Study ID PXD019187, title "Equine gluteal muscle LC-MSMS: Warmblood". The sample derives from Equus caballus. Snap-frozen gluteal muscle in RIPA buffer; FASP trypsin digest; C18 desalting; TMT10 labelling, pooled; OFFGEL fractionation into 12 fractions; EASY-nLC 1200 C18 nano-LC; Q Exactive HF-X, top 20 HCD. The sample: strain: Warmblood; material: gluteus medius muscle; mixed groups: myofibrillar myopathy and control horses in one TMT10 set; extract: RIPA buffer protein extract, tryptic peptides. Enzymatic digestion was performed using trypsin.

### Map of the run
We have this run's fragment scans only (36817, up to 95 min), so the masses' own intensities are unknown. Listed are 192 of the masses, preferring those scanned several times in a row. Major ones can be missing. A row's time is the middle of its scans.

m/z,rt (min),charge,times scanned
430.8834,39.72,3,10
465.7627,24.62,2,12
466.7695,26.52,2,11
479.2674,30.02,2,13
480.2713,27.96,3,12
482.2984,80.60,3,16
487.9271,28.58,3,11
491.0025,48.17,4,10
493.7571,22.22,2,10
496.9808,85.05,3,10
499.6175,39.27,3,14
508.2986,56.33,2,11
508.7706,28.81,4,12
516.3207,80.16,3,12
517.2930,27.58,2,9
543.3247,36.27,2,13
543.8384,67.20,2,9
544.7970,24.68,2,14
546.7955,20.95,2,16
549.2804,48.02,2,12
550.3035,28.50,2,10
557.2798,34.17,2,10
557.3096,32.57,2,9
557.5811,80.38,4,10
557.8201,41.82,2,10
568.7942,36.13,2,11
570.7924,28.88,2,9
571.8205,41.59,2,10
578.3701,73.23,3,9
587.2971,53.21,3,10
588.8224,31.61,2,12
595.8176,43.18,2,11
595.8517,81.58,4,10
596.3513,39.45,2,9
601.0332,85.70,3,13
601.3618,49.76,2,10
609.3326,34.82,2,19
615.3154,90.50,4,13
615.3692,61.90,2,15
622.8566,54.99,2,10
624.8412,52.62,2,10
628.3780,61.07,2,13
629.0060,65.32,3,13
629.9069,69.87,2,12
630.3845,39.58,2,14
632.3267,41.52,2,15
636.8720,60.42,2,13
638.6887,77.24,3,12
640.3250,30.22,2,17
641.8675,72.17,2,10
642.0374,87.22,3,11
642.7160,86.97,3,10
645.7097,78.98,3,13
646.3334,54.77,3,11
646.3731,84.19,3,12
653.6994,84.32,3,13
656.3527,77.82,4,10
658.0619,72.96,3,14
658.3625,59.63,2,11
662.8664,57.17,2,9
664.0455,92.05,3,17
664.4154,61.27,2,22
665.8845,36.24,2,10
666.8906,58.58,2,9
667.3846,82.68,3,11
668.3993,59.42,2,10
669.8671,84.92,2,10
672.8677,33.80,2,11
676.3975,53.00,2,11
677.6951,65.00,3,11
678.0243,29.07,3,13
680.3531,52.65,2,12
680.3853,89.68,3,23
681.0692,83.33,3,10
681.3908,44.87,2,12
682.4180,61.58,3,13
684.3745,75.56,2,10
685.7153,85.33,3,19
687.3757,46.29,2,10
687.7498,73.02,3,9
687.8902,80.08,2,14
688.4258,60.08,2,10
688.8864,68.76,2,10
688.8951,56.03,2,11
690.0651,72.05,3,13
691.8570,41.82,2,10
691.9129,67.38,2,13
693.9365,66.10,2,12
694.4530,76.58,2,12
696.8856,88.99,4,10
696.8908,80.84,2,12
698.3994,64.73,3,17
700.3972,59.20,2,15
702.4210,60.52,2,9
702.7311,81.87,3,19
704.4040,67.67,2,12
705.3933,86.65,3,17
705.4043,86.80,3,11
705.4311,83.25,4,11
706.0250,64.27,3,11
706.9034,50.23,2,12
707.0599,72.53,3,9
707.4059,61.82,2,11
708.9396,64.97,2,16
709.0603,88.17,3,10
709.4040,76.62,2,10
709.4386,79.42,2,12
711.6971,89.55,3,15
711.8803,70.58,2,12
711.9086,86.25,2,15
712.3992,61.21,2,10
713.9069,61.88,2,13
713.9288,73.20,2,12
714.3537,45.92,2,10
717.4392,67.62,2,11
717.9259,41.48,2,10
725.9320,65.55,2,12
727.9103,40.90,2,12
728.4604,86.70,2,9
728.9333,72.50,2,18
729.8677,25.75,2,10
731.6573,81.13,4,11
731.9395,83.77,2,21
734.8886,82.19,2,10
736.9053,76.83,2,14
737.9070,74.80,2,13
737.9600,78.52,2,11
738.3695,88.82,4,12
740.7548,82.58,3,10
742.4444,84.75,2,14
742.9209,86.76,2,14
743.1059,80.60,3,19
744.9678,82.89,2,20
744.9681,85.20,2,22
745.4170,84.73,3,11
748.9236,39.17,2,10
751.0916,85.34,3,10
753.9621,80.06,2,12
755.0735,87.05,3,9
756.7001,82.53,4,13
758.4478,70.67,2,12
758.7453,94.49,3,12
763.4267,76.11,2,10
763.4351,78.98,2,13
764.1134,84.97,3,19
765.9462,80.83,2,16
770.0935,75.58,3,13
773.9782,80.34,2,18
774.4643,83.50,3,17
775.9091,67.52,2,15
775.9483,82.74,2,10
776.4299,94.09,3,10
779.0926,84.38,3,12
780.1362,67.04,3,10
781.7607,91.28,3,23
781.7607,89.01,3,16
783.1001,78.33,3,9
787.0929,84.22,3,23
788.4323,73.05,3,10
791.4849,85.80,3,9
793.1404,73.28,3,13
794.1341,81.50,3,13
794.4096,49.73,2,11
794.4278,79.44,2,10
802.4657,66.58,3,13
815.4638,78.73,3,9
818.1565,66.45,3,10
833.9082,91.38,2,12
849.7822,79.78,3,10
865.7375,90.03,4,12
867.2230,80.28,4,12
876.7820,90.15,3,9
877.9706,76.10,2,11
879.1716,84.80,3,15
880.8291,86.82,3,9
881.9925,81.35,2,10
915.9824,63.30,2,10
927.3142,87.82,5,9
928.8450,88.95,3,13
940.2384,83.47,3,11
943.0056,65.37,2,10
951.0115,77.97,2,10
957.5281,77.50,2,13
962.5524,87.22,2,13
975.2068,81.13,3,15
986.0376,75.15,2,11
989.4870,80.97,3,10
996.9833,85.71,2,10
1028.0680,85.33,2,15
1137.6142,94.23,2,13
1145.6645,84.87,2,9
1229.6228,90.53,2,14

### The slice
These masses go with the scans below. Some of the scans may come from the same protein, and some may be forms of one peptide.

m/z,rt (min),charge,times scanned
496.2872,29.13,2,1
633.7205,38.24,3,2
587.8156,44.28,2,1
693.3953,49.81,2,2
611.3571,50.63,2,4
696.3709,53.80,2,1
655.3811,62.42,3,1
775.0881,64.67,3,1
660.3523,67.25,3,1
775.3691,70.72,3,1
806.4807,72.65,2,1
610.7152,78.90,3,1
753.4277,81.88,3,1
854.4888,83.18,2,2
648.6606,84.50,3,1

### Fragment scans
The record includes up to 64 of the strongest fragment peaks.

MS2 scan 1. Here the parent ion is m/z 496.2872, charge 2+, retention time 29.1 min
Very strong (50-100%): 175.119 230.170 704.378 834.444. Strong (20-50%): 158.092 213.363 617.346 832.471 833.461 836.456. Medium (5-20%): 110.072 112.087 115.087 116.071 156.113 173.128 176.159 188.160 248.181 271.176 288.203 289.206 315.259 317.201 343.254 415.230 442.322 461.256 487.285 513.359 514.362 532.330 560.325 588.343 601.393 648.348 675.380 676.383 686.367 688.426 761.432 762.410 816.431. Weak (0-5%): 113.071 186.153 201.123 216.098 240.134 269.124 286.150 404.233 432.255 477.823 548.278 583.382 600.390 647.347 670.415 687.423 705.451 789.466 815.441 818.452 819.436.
Interpretation: [+229.1629]-SSGVGSIR
Est. probability: 0.99
Interpreted peaks:
  175.119 y1 +R
  288.203 y2 +I
  432.255 y4 +GS
  588.343 y6 +GV
  675.380 y7 +S
  317.201 b1 +[+229.1629]-S
  404.233 b2 +S
  461.256 b3 +G
  560.325 b4 +V
  617.346 b5 +G
  704.378 b6 +S
  158.092 y1-NH3
  271.176 y2-NH3
  415.230 y4-NH3
  686.367 b6-H2O
  289.206 a1
  532.330 a4
  676.383 a6
  487.285 prec-H2O²⁺
  112.087 immonium R-NH3
  230.170 whole tag

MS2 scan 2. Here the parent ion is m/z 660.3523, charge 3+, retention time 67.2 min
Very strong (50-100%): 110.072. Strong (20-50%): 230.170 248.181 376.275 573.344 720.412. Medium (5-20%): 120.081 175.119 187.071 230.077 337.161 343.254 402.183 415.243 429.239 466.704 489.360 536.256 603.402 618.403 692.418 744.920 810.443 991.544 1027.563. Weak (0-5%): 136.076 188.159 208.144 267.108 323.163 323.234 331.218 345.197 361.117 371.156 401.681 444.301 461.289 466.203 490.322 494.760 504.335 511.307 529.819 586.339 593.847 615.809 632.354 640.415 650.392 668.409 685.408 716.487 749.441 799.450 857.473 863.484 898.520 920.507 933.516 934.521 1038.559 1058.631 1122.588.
Interpretation: [+229.1629]-TIEFHMAGNMELK[+229.1629]
Est. probability: 0.99
Interpreted peaks:
  376.275 y1 +K[+229.1629]
  489.360 y2 +L
  618.403 y3 +E
  749.441 y4 +M
  863.484 y5 +N
  920.507 y6 +G
  991.544 y7 +A
  1122.588 y8 +M
  331.218 b1 +[+229.1629]-T
  444.301 b2 +I
  573.344 b3 +E
  720.412 b4 +F
  857.473 b5 +H
  429.239 b5²⁺
  494.760 b6²⁺ +M
  615.809 b9²⁺ +AGN
  692.418 a4
  110.072 immonium H
  120.081 immonium F
  230.170 whole tag

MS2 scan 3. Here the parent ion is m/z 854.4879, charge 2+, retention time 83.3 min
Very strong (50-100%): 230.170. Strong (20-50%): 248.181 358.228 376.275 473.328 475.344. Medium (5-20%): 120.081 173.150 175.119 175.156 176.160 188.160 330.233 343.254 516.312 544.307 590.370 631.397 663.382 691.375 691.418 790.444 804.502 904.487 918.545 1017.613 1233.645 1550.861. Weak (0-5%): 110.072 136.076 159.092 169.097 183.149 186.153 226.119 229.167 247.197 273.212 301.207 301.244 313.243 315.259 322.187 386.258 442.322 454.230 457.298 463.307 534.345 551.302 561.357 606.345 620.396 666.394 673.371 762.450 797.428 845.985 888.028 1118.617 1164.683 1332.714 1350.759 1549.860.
Interpretation: [+229.1629]-QWFVNLTDVK[+229.1629]
Est. probability: 0.99
Interpreted peaks:
  376.275 y1 +K[+229.1629]
  475.344 y2 +V
  590.370 y3 +D
  691.418 y4 +T
  804.502 y5 +L
  918.545 y6 +N
  1017.613 y7 +V
  1164.683 y8 +F
  1350.759 y9 +W
  358.228 b1 +[+229.1629]-Q
  544.307 b2 +W
  691.375 b3 +F
  790.444 b4 +V
  904.487 b5 +N
  1118.617 b7 +LT
  1233.645 b8 +D
  1332.714 b9 +V
  673.371 b3-H2O
  330.233 a1
  516.312 a2
  663.382 a3
  762.450 a4
  845.985 prec-NH3²⁺
  120.081 immonium F
  159.092 immonium W
  230.170 whole tag

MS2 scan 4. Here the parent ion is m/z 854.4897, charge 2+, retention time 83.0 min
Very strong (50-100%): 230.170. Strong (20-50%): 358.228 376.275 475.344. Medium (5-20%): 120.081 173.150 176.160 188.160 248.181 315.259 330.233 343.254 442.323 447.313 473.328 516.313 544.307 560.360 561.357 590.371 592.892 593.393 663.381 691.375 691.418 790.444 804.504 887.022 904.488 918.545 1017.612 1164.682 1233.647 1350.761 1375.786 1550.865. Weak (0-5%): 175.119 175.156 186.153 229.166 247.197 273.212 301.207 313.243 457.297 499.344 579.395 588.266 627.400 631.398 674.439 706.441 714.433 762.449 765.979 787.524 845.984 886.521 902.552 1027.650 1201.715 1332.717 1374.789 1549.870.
The same precursor as scan 3 and at about the same time. Shared peaks include scan 3's y1, y2, y3, y4, y5, y6, y8 and y9.
Interpretation: [+229.1629]-QWFVNLTDVK[+229.1629]
Est. probability: 0.99
Interpreted peaks:
  376.275 y1 +K[+229.1629]
  475.344 y2 +V
  590.371 y3 +D
  691.418 y4 +T
  804.504 y5 +L
  918.545 y6 +N
  1164.682 y8 +FV
  1350.761 y9 +W
  358.228 b1 +[+229.1629]-Q
  544.307 b2 +W
  691.375 b3 +F
  790.444 b4 +V
  904.488 b5 +N
  1233.647 b8 +LTD
  1332.717 b9 +V
  330.233 a1
  516.313 a2
  663.381 a3
  762.449 a4
  845.984 prec-NH3²⁺
  120.081 immonium F
  230.170 whole tag

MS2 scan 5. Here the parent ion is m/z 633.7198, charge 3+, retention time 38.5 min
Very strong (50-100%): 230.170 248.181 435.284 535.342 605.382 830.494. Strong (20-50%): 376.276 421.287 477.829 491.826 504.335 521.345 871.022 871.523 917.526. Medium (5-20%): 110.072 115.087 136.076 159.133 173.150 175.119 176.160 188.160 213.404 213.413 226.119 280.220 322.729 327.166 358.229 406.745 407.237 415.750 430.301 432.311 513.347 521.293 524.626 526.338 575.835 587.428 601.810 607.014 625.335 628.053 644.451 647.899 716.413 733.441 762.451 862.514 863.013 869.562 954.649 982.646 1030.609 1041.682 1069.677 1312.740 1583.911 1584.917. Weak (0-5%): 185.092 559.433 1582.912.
Interpretation: [+229.1629]-K[+229.1629]GPQLSPQTQK[+229.1629]
Est. probability: 0.99
Interpreted peaks:
  376.276 y1 +K[+229.1629]
  504.335 y2 +Q
  605.382 y3 +T
  733.441 y4 +Q
  830.494 y5 +P
  415.750 y5²⁺
  917.526 y6 +S
  1030.609 y7 +L
  1312.740 y10 +GPQ
  587.428 b1 +[+229.1629]-K[+229.1629]
  644.451 b2 +G
  322.729 b2²⁺
  869.562 b4 +PQ
  435.284 b4²⁺
  982.646 b5 +L
  491.826 b5²⁺
  1069.677 b6 +S
  535.342 b6²⁺
  647.899 b8²⁺ +PQ
  762.451 b10²⁺ +TQ
  716.413 y4-NH3
  406.745 y5-H2O²⁺
  407.237 y5-NH3²⁺
  526.338 b6-H2O²⁺
  559.433 a1
  954.649 a5
  1041.682 a6
  628.053 prec-NH3³⁺
  185.092 internal SP
  226.119 internal PQ
  327.166 internal PQT
  230.170 whole tag

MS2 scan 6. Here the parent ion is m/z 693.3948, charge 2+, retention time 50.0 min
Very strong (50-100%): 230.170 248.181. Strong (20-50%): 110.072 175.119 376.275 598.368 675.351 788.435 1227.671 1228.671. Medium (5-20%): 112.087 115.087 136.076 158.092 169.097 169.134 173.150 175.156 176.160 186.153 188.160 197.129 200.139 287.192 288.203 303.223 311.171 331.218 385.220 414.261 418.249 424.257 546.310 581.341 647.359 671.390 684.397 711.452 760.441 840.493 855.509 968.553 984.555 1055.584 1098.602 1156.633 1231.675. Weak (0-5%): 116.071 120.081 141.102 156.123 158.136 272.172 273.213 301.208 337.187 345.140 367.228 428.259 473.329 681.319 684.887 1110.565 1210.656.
Interpretation: [+229.1629]-TSQEIPVNIR
Est. probability: 0.99
Interpreted peaks:
  175.119 y1 +R
  288.203 y2 +I
  598.368 y5 +PVN
  711.452 y6 +I
  840.493 y7 +E
  968.553 y8 +Q
  1055.584 y9 +S
  331.218 b1 +[+229.1629]-T
  418.249 b2 +S
  546.310 b3 +Q
  675.351 b4 +E
  788.435 b5 +I
  984.555 b7 +PV
  1098.602 b8 +N
  158.092 y1-NH3
  385.220 y3-NH3
  581.341 y5-NH3
  303.223 a1
  647.359 a4
  760.441 a5
  684.397 prec-H2O²⁺
  684.887 prec-NH3²⁺
  311.171 internal PVN
  345.140 internal SQE
  424.257 internal IPVN
  112.087 immonium R-NH3
  230.170 whole tag

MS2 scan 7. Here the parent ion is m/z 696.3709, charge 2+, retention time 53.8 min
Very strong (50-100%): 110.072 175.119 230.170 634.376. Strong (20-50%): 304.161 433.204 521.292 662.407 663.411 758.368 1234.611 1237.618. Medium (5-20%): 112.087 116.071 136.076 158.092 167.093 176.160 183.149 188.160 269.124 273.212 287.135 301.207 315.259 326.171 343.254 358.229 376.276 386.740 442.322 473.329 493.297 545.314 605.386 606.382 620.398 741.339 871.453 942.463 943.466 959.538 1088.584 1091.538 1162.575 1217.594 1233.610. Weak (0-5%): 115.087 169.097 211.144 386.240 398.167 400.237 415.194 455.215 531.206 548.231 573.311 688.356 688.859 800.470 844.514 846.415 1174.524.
Interpretation: [+229.1629]-AGYIPIDEER
Est. probability: 0.99
Interpreted peaks:
  175.119 y1 +R
  304.161 y2 +E
  433.204 y3 +E
  548.231 y4 +D
  758.368 y6 +PI
  871.453 y7 +I
  1091.538 y9 +GY
  301.207 b1 +[+229.1629]-A
  358.229 b2 +G
  521.292 b3 +Y
  634.376 b4 +I
  844.514 b6 +PI
  959.538 b7 +D
  1088.584 b8 +E
  158.092 y1-NH3
  287.135 y2-NH3
  415.194 y3-H2O
  531.206 y4-NH3
  741.339 y6-NH3
  273.212 a1
  493.297 a3
  606.382 a4
  183.149 internal IP-CO
  211.144 internal IP
  326.171 internal PID
  455.215 internal PIDE
  112.087 immonium R-NH3
  136.076 immonium Y
  230.170 whole tag

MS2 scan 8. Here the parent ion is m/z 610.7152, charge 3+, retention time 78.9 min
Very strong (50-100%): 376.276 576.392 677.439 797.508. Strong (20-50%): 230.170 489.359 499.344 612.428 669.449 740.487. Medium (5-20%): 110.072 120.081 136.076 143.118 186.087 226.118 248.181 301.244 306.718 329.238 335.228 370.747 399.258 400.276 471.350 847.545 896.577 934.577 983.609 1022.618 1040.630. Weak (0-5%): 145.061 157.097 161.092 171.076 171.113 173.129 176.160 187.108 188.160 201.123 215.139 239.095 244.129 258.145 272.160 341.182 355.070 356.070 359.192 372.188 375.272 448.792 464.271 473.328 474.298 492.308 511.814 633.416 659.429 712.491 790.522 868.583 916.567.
Interpretation: [+229.1629]-VAVIGAGVSGLTSLK[+229.1629]
Est. probability: 0.99
Interpreted peaks:
  376.276 y1 +K[+229.1629]
  489.359 y2 +L
  576.392 y3 +S
  677.439 y4 +T
  790.522 y5 +L
  847.545 y6 +G
  934.577 y7 +S
  329.238 b1 +[+229.1629]-V
  400.276 b2 +A
  499.344 b3 +V
  612.428 b4 +I
  669.449 b5 +G
  740.487 b6 +A
  797.508 b7 +G
  896.577 b8 +V
  983.609 b9 +S
  1040.630 b10 +G
  659.429 y4-H2O
  916.567 y7-H2O
  1022.618 b10-H2O
  301.244 a1
  471.350 a3
  712.491 a6
  868.583 a8
  143.118 internal AV-CO
  145.061 internal SG
  157.097 internal GV
  171.113 internal AV
  173.129 internal SL-CO
  186.087 internal GAG
  187.108 internal VS
  201.123 internal SL
  215.139 internal LT
  226.118 internal GVS-H2O
  244.129 internal GVS
  258.145 internal SGL
  272.160 internal GLT
  359.192 internal SGLT
  230.170 whole tag

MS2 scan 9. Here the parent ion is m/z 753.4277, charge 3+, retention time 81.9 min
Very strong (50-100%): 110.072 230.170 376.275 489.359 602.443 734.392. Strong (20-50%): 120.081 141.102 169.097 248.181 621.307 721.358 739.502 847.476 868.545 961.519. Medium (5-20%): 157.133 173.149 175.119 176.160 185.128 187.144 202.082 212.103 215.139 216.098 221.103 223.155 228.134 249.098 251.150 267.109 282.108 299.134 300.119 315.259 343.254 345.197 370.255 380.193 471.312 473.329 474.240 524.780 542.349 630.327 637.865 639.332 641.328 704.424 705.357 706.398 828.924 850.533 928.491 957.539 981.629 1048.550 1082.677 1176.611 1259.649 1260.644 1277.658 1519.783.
Interpretation: [+229.1629]-DEFLINSQTIEHIIK[+229.1629]
Est. probability: 0.99
Interpreted peaks:
  376.275 y1 +K[+229.1629]
  489.359 y2 +I
  602.443 y3 +I
  739.502 y4 +H
  370.255 y4²⁺
  868.545 y5 +E
  981.629 y6 +I
  1082.677 y7 +T
  345.197 b1 +[+229.1629]-D
  474.240 b2 +E
  621.307 b3 +F
  734.392 b4 +L
  847.476 b5 +I
  961.519 b6 +N
  1048.550 b7 +S
  1176.611 b8 +Q
  1277.658 b9 +T
  1519.783 b11 +IE
  828.924 b12²⁺ +H
  850.533 y5-H2O
  1259.649 b9-H2O
  706.398 a4
  187.144 internal TI-CO
  202.082 internal NS
  215.139 internal TI
  216.098 internal SQ
  223.155 internal HI-CO
  228.134 internal IN
  249.098 internal EH-H2O
  251.150 internal HI
  267.109 internal EH
  380.193 internal IEH
  110.072 immonium H
  120.081 immonium F
  230.170 whole tag
  1260.644 b9-H2O 13C

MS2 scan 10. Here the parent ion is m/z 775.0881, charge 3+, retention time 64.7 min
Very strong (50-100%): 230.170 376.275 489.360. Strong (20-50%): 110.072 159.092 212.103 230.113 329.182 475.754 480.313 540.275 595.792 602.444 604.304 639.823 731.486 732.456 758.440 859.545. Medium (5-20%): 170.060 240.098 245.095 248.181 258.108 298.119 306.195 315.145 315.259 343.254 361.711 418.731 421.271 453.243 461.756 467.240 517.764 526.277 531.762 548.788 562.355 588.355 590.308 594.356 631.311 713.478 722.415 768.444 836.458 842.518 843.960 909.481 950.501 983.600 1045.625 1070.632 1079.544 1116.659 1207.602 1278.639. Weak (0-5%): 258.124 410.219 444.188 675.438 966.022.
Interpretation: [+229.1629]-IHNQNNEQAWQEILK[+229.1629]
Est. probability: 0.99
Interpreted peaks:
  376.275 y1 +K[+229.1629]
  489.360 y2 +L
  602.444 y3 +I
  731.486 y4 +E
  859.545 y5 +Q
  1045.625 y6 +W
  1116.659 y7 +A
  343.254 b1 +[+229.1629]-I
  480.313 b2 +H
  594.356 b3 +N
  722.415 b4 +Q
  361.711 b4²⁺
  836.458 b5 +N
  418.731 b5²⁺
  950.501 b6 +N
  475.754 b6²⁺
  1079.544 b7 +E
  540.275 b7²⁺
  1207.602 b8 +Q
  604.304 b8²⁺
  1278.639 b9 +A
  639.823 b9²⁺
  713.478 y4-H2O
  842.518 y5-NH3
  421.271 y5-H2O²⁺
  410.219 b5-NH3²⁺
  467.240 b6-NH3²⁺
  531.762 b7-NH3²⁺
  595.792 b8-NH3²⁺
  631.311 b9-NH3²⁺
  315.259 a1
  230.113 internal EQ-CO
  240.098 internal EQ-H2O
  258.108 internal EQ
  258.124 internal AW
  315.145 internal WQ
  444.188 internal WQE
  110.072 immonium H
  159.092 immonium W
  230.170 whole tag

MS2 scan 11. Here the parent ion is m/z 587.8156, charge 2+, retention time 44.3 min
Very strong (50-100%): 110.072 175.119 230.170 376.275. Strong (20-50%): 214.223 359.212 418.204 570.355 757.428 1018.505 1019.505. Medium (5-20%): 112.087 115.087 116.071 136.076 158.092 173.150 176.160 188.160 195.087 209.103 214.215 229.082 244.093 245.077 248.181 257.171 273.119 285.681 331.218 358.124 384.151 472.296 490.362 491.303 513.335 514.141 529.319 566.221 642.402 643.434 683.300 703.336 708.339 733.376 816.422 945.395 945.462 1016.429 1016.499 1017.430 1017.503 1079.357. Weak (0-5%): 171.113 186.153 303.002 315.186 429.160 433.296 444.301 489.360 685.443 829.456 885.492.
Interpretation: [+229.1629]-ELGLDQDR
Est. probability: 0.99
Interpreted peaks:
  175.119 y1 +R
  418.204 y3 +QD
  703.336 y6 +GLD
  816.422 y7 +L
  359.212 b1 +[+229.1629]-E
  472.296 b2 +L
  529.319 b3 +G
  642.402 b4 +L
  757.428 b5 +D
  885.492 b6 +Q
  158.092 y1-NH3
  273.119 y2-NH3
  331.218 a1
  444.301 a2
  112.087 immonium R-NH3
  230.170 whole tag

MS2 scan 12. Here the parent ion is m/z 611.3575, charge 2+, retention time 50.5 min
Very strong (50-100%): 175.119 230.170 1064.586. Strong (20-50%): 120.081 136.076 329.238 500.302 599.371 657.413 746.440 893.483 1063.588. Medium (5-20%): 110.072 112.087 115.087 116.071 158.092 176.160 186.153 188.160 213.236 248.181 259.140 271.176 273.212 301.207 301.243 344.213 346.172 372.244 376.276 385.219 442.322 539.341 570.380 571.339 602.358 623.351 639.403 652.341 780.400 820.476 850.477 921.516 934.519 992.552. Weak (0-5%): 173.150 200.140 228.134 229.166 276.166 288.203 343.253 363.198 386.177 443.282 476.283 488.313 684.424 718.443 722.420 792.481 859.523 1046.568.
Interpretation: [+229.1629]-AAQVFISTR
Est. probability: 0.98
Interpreted peaks:
  175.119 y1 +R
  276.166 y2 +T
  363.198 y3 +S
  476.283 y4 +I
  623.351 y5 +F
  722.420 y6 +V
  850.477 y7 +Q
  921.516 y8 +A
  301.207 b1 +[+229.1629]-A
  372.244 b2 +A
  500.302 b3 +Q
  599.371 b4 +V
  746.440 b5 +F
  859.523 b6 +I
  158.092 y1-NH3
  259.140 y2-NH3
  346.172 y3-NH3
  273.212 a1
  718.443 a5
  602.358 prec-H2O²⁺
  112.087 immonium R-NH3
  120.081 immonium F
  230.170 whole tag
Probable second peptide in the scan: [+229.1629]-VIQSYNIR/2 at m/z 611.36, with y2 288.203, b2 442.322, b3 570.380, y5 652.341, b4 657.413, y6 780.400, b5 820.476, y7 893.483, b6 934.519

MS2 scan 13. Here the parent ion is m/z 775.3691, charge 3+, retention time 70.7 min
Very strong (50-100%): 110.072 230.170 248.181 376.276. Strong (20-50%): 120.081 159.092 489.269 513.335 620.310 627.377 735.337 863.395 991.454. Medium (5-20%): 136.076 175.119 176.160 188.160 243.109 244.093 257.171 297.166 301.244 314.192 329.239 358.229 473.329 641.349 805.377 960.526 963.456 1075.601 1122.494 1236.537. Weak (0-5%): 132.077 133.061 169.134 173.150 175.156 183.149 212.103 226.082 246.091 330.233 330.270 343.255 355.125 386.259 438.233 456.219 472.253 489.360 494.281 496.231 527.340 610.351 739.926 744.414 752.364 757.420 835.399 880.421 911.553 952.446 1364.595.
Interpretation: [+229.1629]-QMMDQQMNQWFNHK[+229.1629]
Est. probability: 0.99
Interpreted peaks:
  376.276 y1 +K[+229.1629]
  513.335 y2 +H
  257.171 y2²⁺
  627.377 y3 +N
  314.192 y3²⁺
  960.526 y5 +WF
  358.229 b1 +[+229.1629]-Q
  489.269 b2 +M
  620.310 b3 +M
  735.337 b4 +D
  863.395 b5 +Q
  991.454 b6 +Q
  1122.494 b7 +M
  1236.537 b8 +N
  1364.595 b9 +Q
  610.351 y3-NH3
  757.420 y4-NH3
  330.233 a1
  835.399 a5
  963.456 a6
  243.109 internal NQ
  244.093 internal DQ
  246.091 internal MN
  110.072 immonium H
  120.081 immonium F
  159.092 immonium W
  230.170 whole tag

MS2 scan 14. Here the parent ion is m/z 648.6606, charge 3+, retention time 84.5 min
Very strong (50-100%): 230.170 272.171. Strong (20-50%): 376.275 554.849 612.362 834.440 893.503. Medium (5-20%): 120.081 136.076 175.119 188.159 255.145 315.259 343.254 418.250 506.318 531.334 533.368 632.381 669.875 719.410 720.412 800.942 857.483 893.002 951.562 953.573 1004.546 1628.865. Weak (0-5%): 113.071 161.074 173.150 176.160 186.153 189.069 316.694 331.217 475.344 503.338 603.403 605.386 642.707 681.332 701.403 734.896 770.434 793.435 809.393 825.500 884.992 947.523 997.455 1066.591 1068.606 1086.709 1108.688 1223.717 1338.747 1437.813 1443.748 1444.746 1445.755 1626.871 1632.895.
Interpretation: [+229.1629]-TSITSDIGMQFFDPR
Est. probability: 0.99
Interpreted peaks:
  175.119 y1 +R
  272.171 y2 +P
  681.332 y5 +FFD
  809.393 y6 +Q
  997.455 y8 +GM
  331.217 b1 +[+229.1629]-T
  418.250 b2 +S
  531.334 b3 +I
  632.381 b4 +T
  719.410 b5 +S
  834.440 b6 +D
  947.523 b7 +I
  1004.546 b8 +G
  255.145 y2-NH3
  701.403 b5-H2O
  503.338 a3
  120.081 immonium F
  230.170 whole tag

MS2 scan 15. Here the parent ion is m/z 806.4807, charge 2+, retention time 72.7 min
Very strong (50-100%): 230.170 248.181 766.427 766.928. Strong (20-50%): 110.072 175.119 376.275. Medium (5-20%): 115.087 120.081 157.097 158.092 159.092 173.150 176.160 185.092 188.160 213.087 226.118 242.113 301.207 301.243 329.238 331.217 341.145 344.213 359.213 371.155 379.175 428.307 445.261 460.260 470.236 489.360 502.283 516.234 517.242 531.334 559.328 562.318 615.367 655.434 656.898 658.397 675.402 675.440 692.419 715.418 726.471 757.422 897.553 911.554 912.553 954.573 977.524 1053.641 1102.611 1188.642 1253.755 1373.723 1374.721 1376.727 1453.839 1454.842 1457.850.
Interpretation: [+229.1629]-ETVVGPLAGGLTLR
Est. probability: 0.99
Interpreted peaks:
  175.119 y1 +R
  344.213 y7²⁺
  897.553 y9 +PL
  954.573 y10 +G
  1253.755 y13 +TVV
  359.213 b1 +[+229.1629]-E
  460.260 b2 +T
  559.328 b3 +V
  658.397 b4 +V
  715.418 b5 +G
  158.092 y1-NH3
  331.217 a1
  531.334 a3
  230.170 whole tag

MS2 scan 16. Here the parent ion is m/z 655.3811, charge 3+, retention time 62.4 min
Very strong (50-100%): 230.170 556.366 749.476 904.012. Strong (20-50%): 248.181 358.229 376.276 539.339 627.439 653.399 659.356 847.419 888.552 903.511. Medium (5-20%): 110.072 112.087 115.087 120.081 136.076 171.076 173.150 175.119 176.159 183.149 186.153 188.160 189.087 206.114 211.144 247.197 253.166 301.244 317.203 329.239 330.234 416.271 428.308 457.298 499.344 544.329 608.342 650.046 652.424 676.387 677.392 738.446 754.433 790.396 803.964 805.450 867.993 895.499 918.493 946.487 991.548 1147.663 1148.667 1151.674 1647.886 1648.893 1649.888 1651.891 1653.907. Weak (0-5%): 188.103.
Interpretation: [+229.1629]-QVSDMGVIRPLYK[+229.1629]
Est. probability: 0.99
Interpreted peaks:
  376.276 y1 +K[+229.1629]
  539.339 y2 +Y
  652.424 y3 +L
  749.476 y4 +P
  653.399 y9²⁺
  754.433 y11²⁺ +SD
  803.964 y12²⁺ +V
  358.229 b1 +[+229.1629]-Q
  457.298 b2 +V
  544.329 b3 +S
  659.356 b4 +D
  790.396 b5 +M
  847.419 b6 +G
  946.487 b7 +V
  608.342 b9²⁺ +IR
  888.552 y5-NH3
  330.234 a1
  918.493 a7
  112.087 immonium R-NH3
  136.076 immonium Y
  230.170 whole tag

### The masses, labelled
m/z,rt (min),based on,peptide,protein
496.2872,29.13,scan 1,[+229.1629]-SSGVGSIR,ZNF592
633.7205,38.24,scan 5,[+229.1629]-K[+229.1629]GPQLSPQTQK[+229.1629],ZNF592
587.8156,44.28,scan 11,[+229.1629]-ELGLDQDR,DDT
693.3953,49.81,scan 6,[+229.1629]-TSQEIPVNIR,CNDP2
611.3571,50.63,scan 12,[+229.1629]-AAQVFISTR,FMO1
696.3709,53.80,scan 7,[+229.1629]-AGYIPIDEER,SGCB
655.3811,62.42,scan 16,[+229.1629]-QVSDMGVIRPLYK[+229.1629],SGCB
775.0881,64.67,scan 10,[+229.1629]-IHNQNNEQAWQEILK[+229.1629],HCCS
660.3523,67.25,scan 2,[+229.1629]-TIEFHMAGNMELK[+229.1629],SGCB
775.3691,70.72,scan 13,[+229.1629]-QMMDQQMNQWFNHK[+229.1629],FMO1
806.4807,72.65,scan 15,[+229.1629]-ETVVGPLAGGLTLR,ZNF592
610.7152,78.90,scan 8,[+229.1629]-VAVIGAGVSGLTSLK[+229.1629],FMO1
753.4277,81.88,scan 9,[+229.1629]-DEFLINSQTIEHIIK[+229.1629],IARS2
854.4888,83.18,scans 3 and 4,[+229.1629]-QWFVNLTDVK[+229.1629],IARS2
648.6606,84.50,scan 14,[+229.1629]-TSITSDIGMQFFDPR,SGCB

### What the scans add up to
- Scans 1, 5 and 15: 3 peptides of Alpha-protein kinase 3 (ZNF592, A0A3Q2H1S7). These scans cover residues 500-507, 890-903 and 1749-1759 of its 1806 residues.
- Scans 2, 7, 14 and 16: 4 peptides of Beta-sarcoglycan (SGCB, A0A9L0RBS9). These scans cover residues 45-54, 115-127, 163-177 and 241-253 of its 321 residues.
- Scans 3, 4 and 9: 2 peptides of Isoleucine--tRNA ligase, mitochondrial (IARS2, A0A3Q2I7V9). These scans cover residues 480-489 and 541-555 of its 1012 residues.
- Scans 8, 12 and 13: 3 peptides of Flavin-containing monooxygenase (FMO1, F6T988). These scans cover residues 5-19, 207-215 and 254-267 of its 535 residues.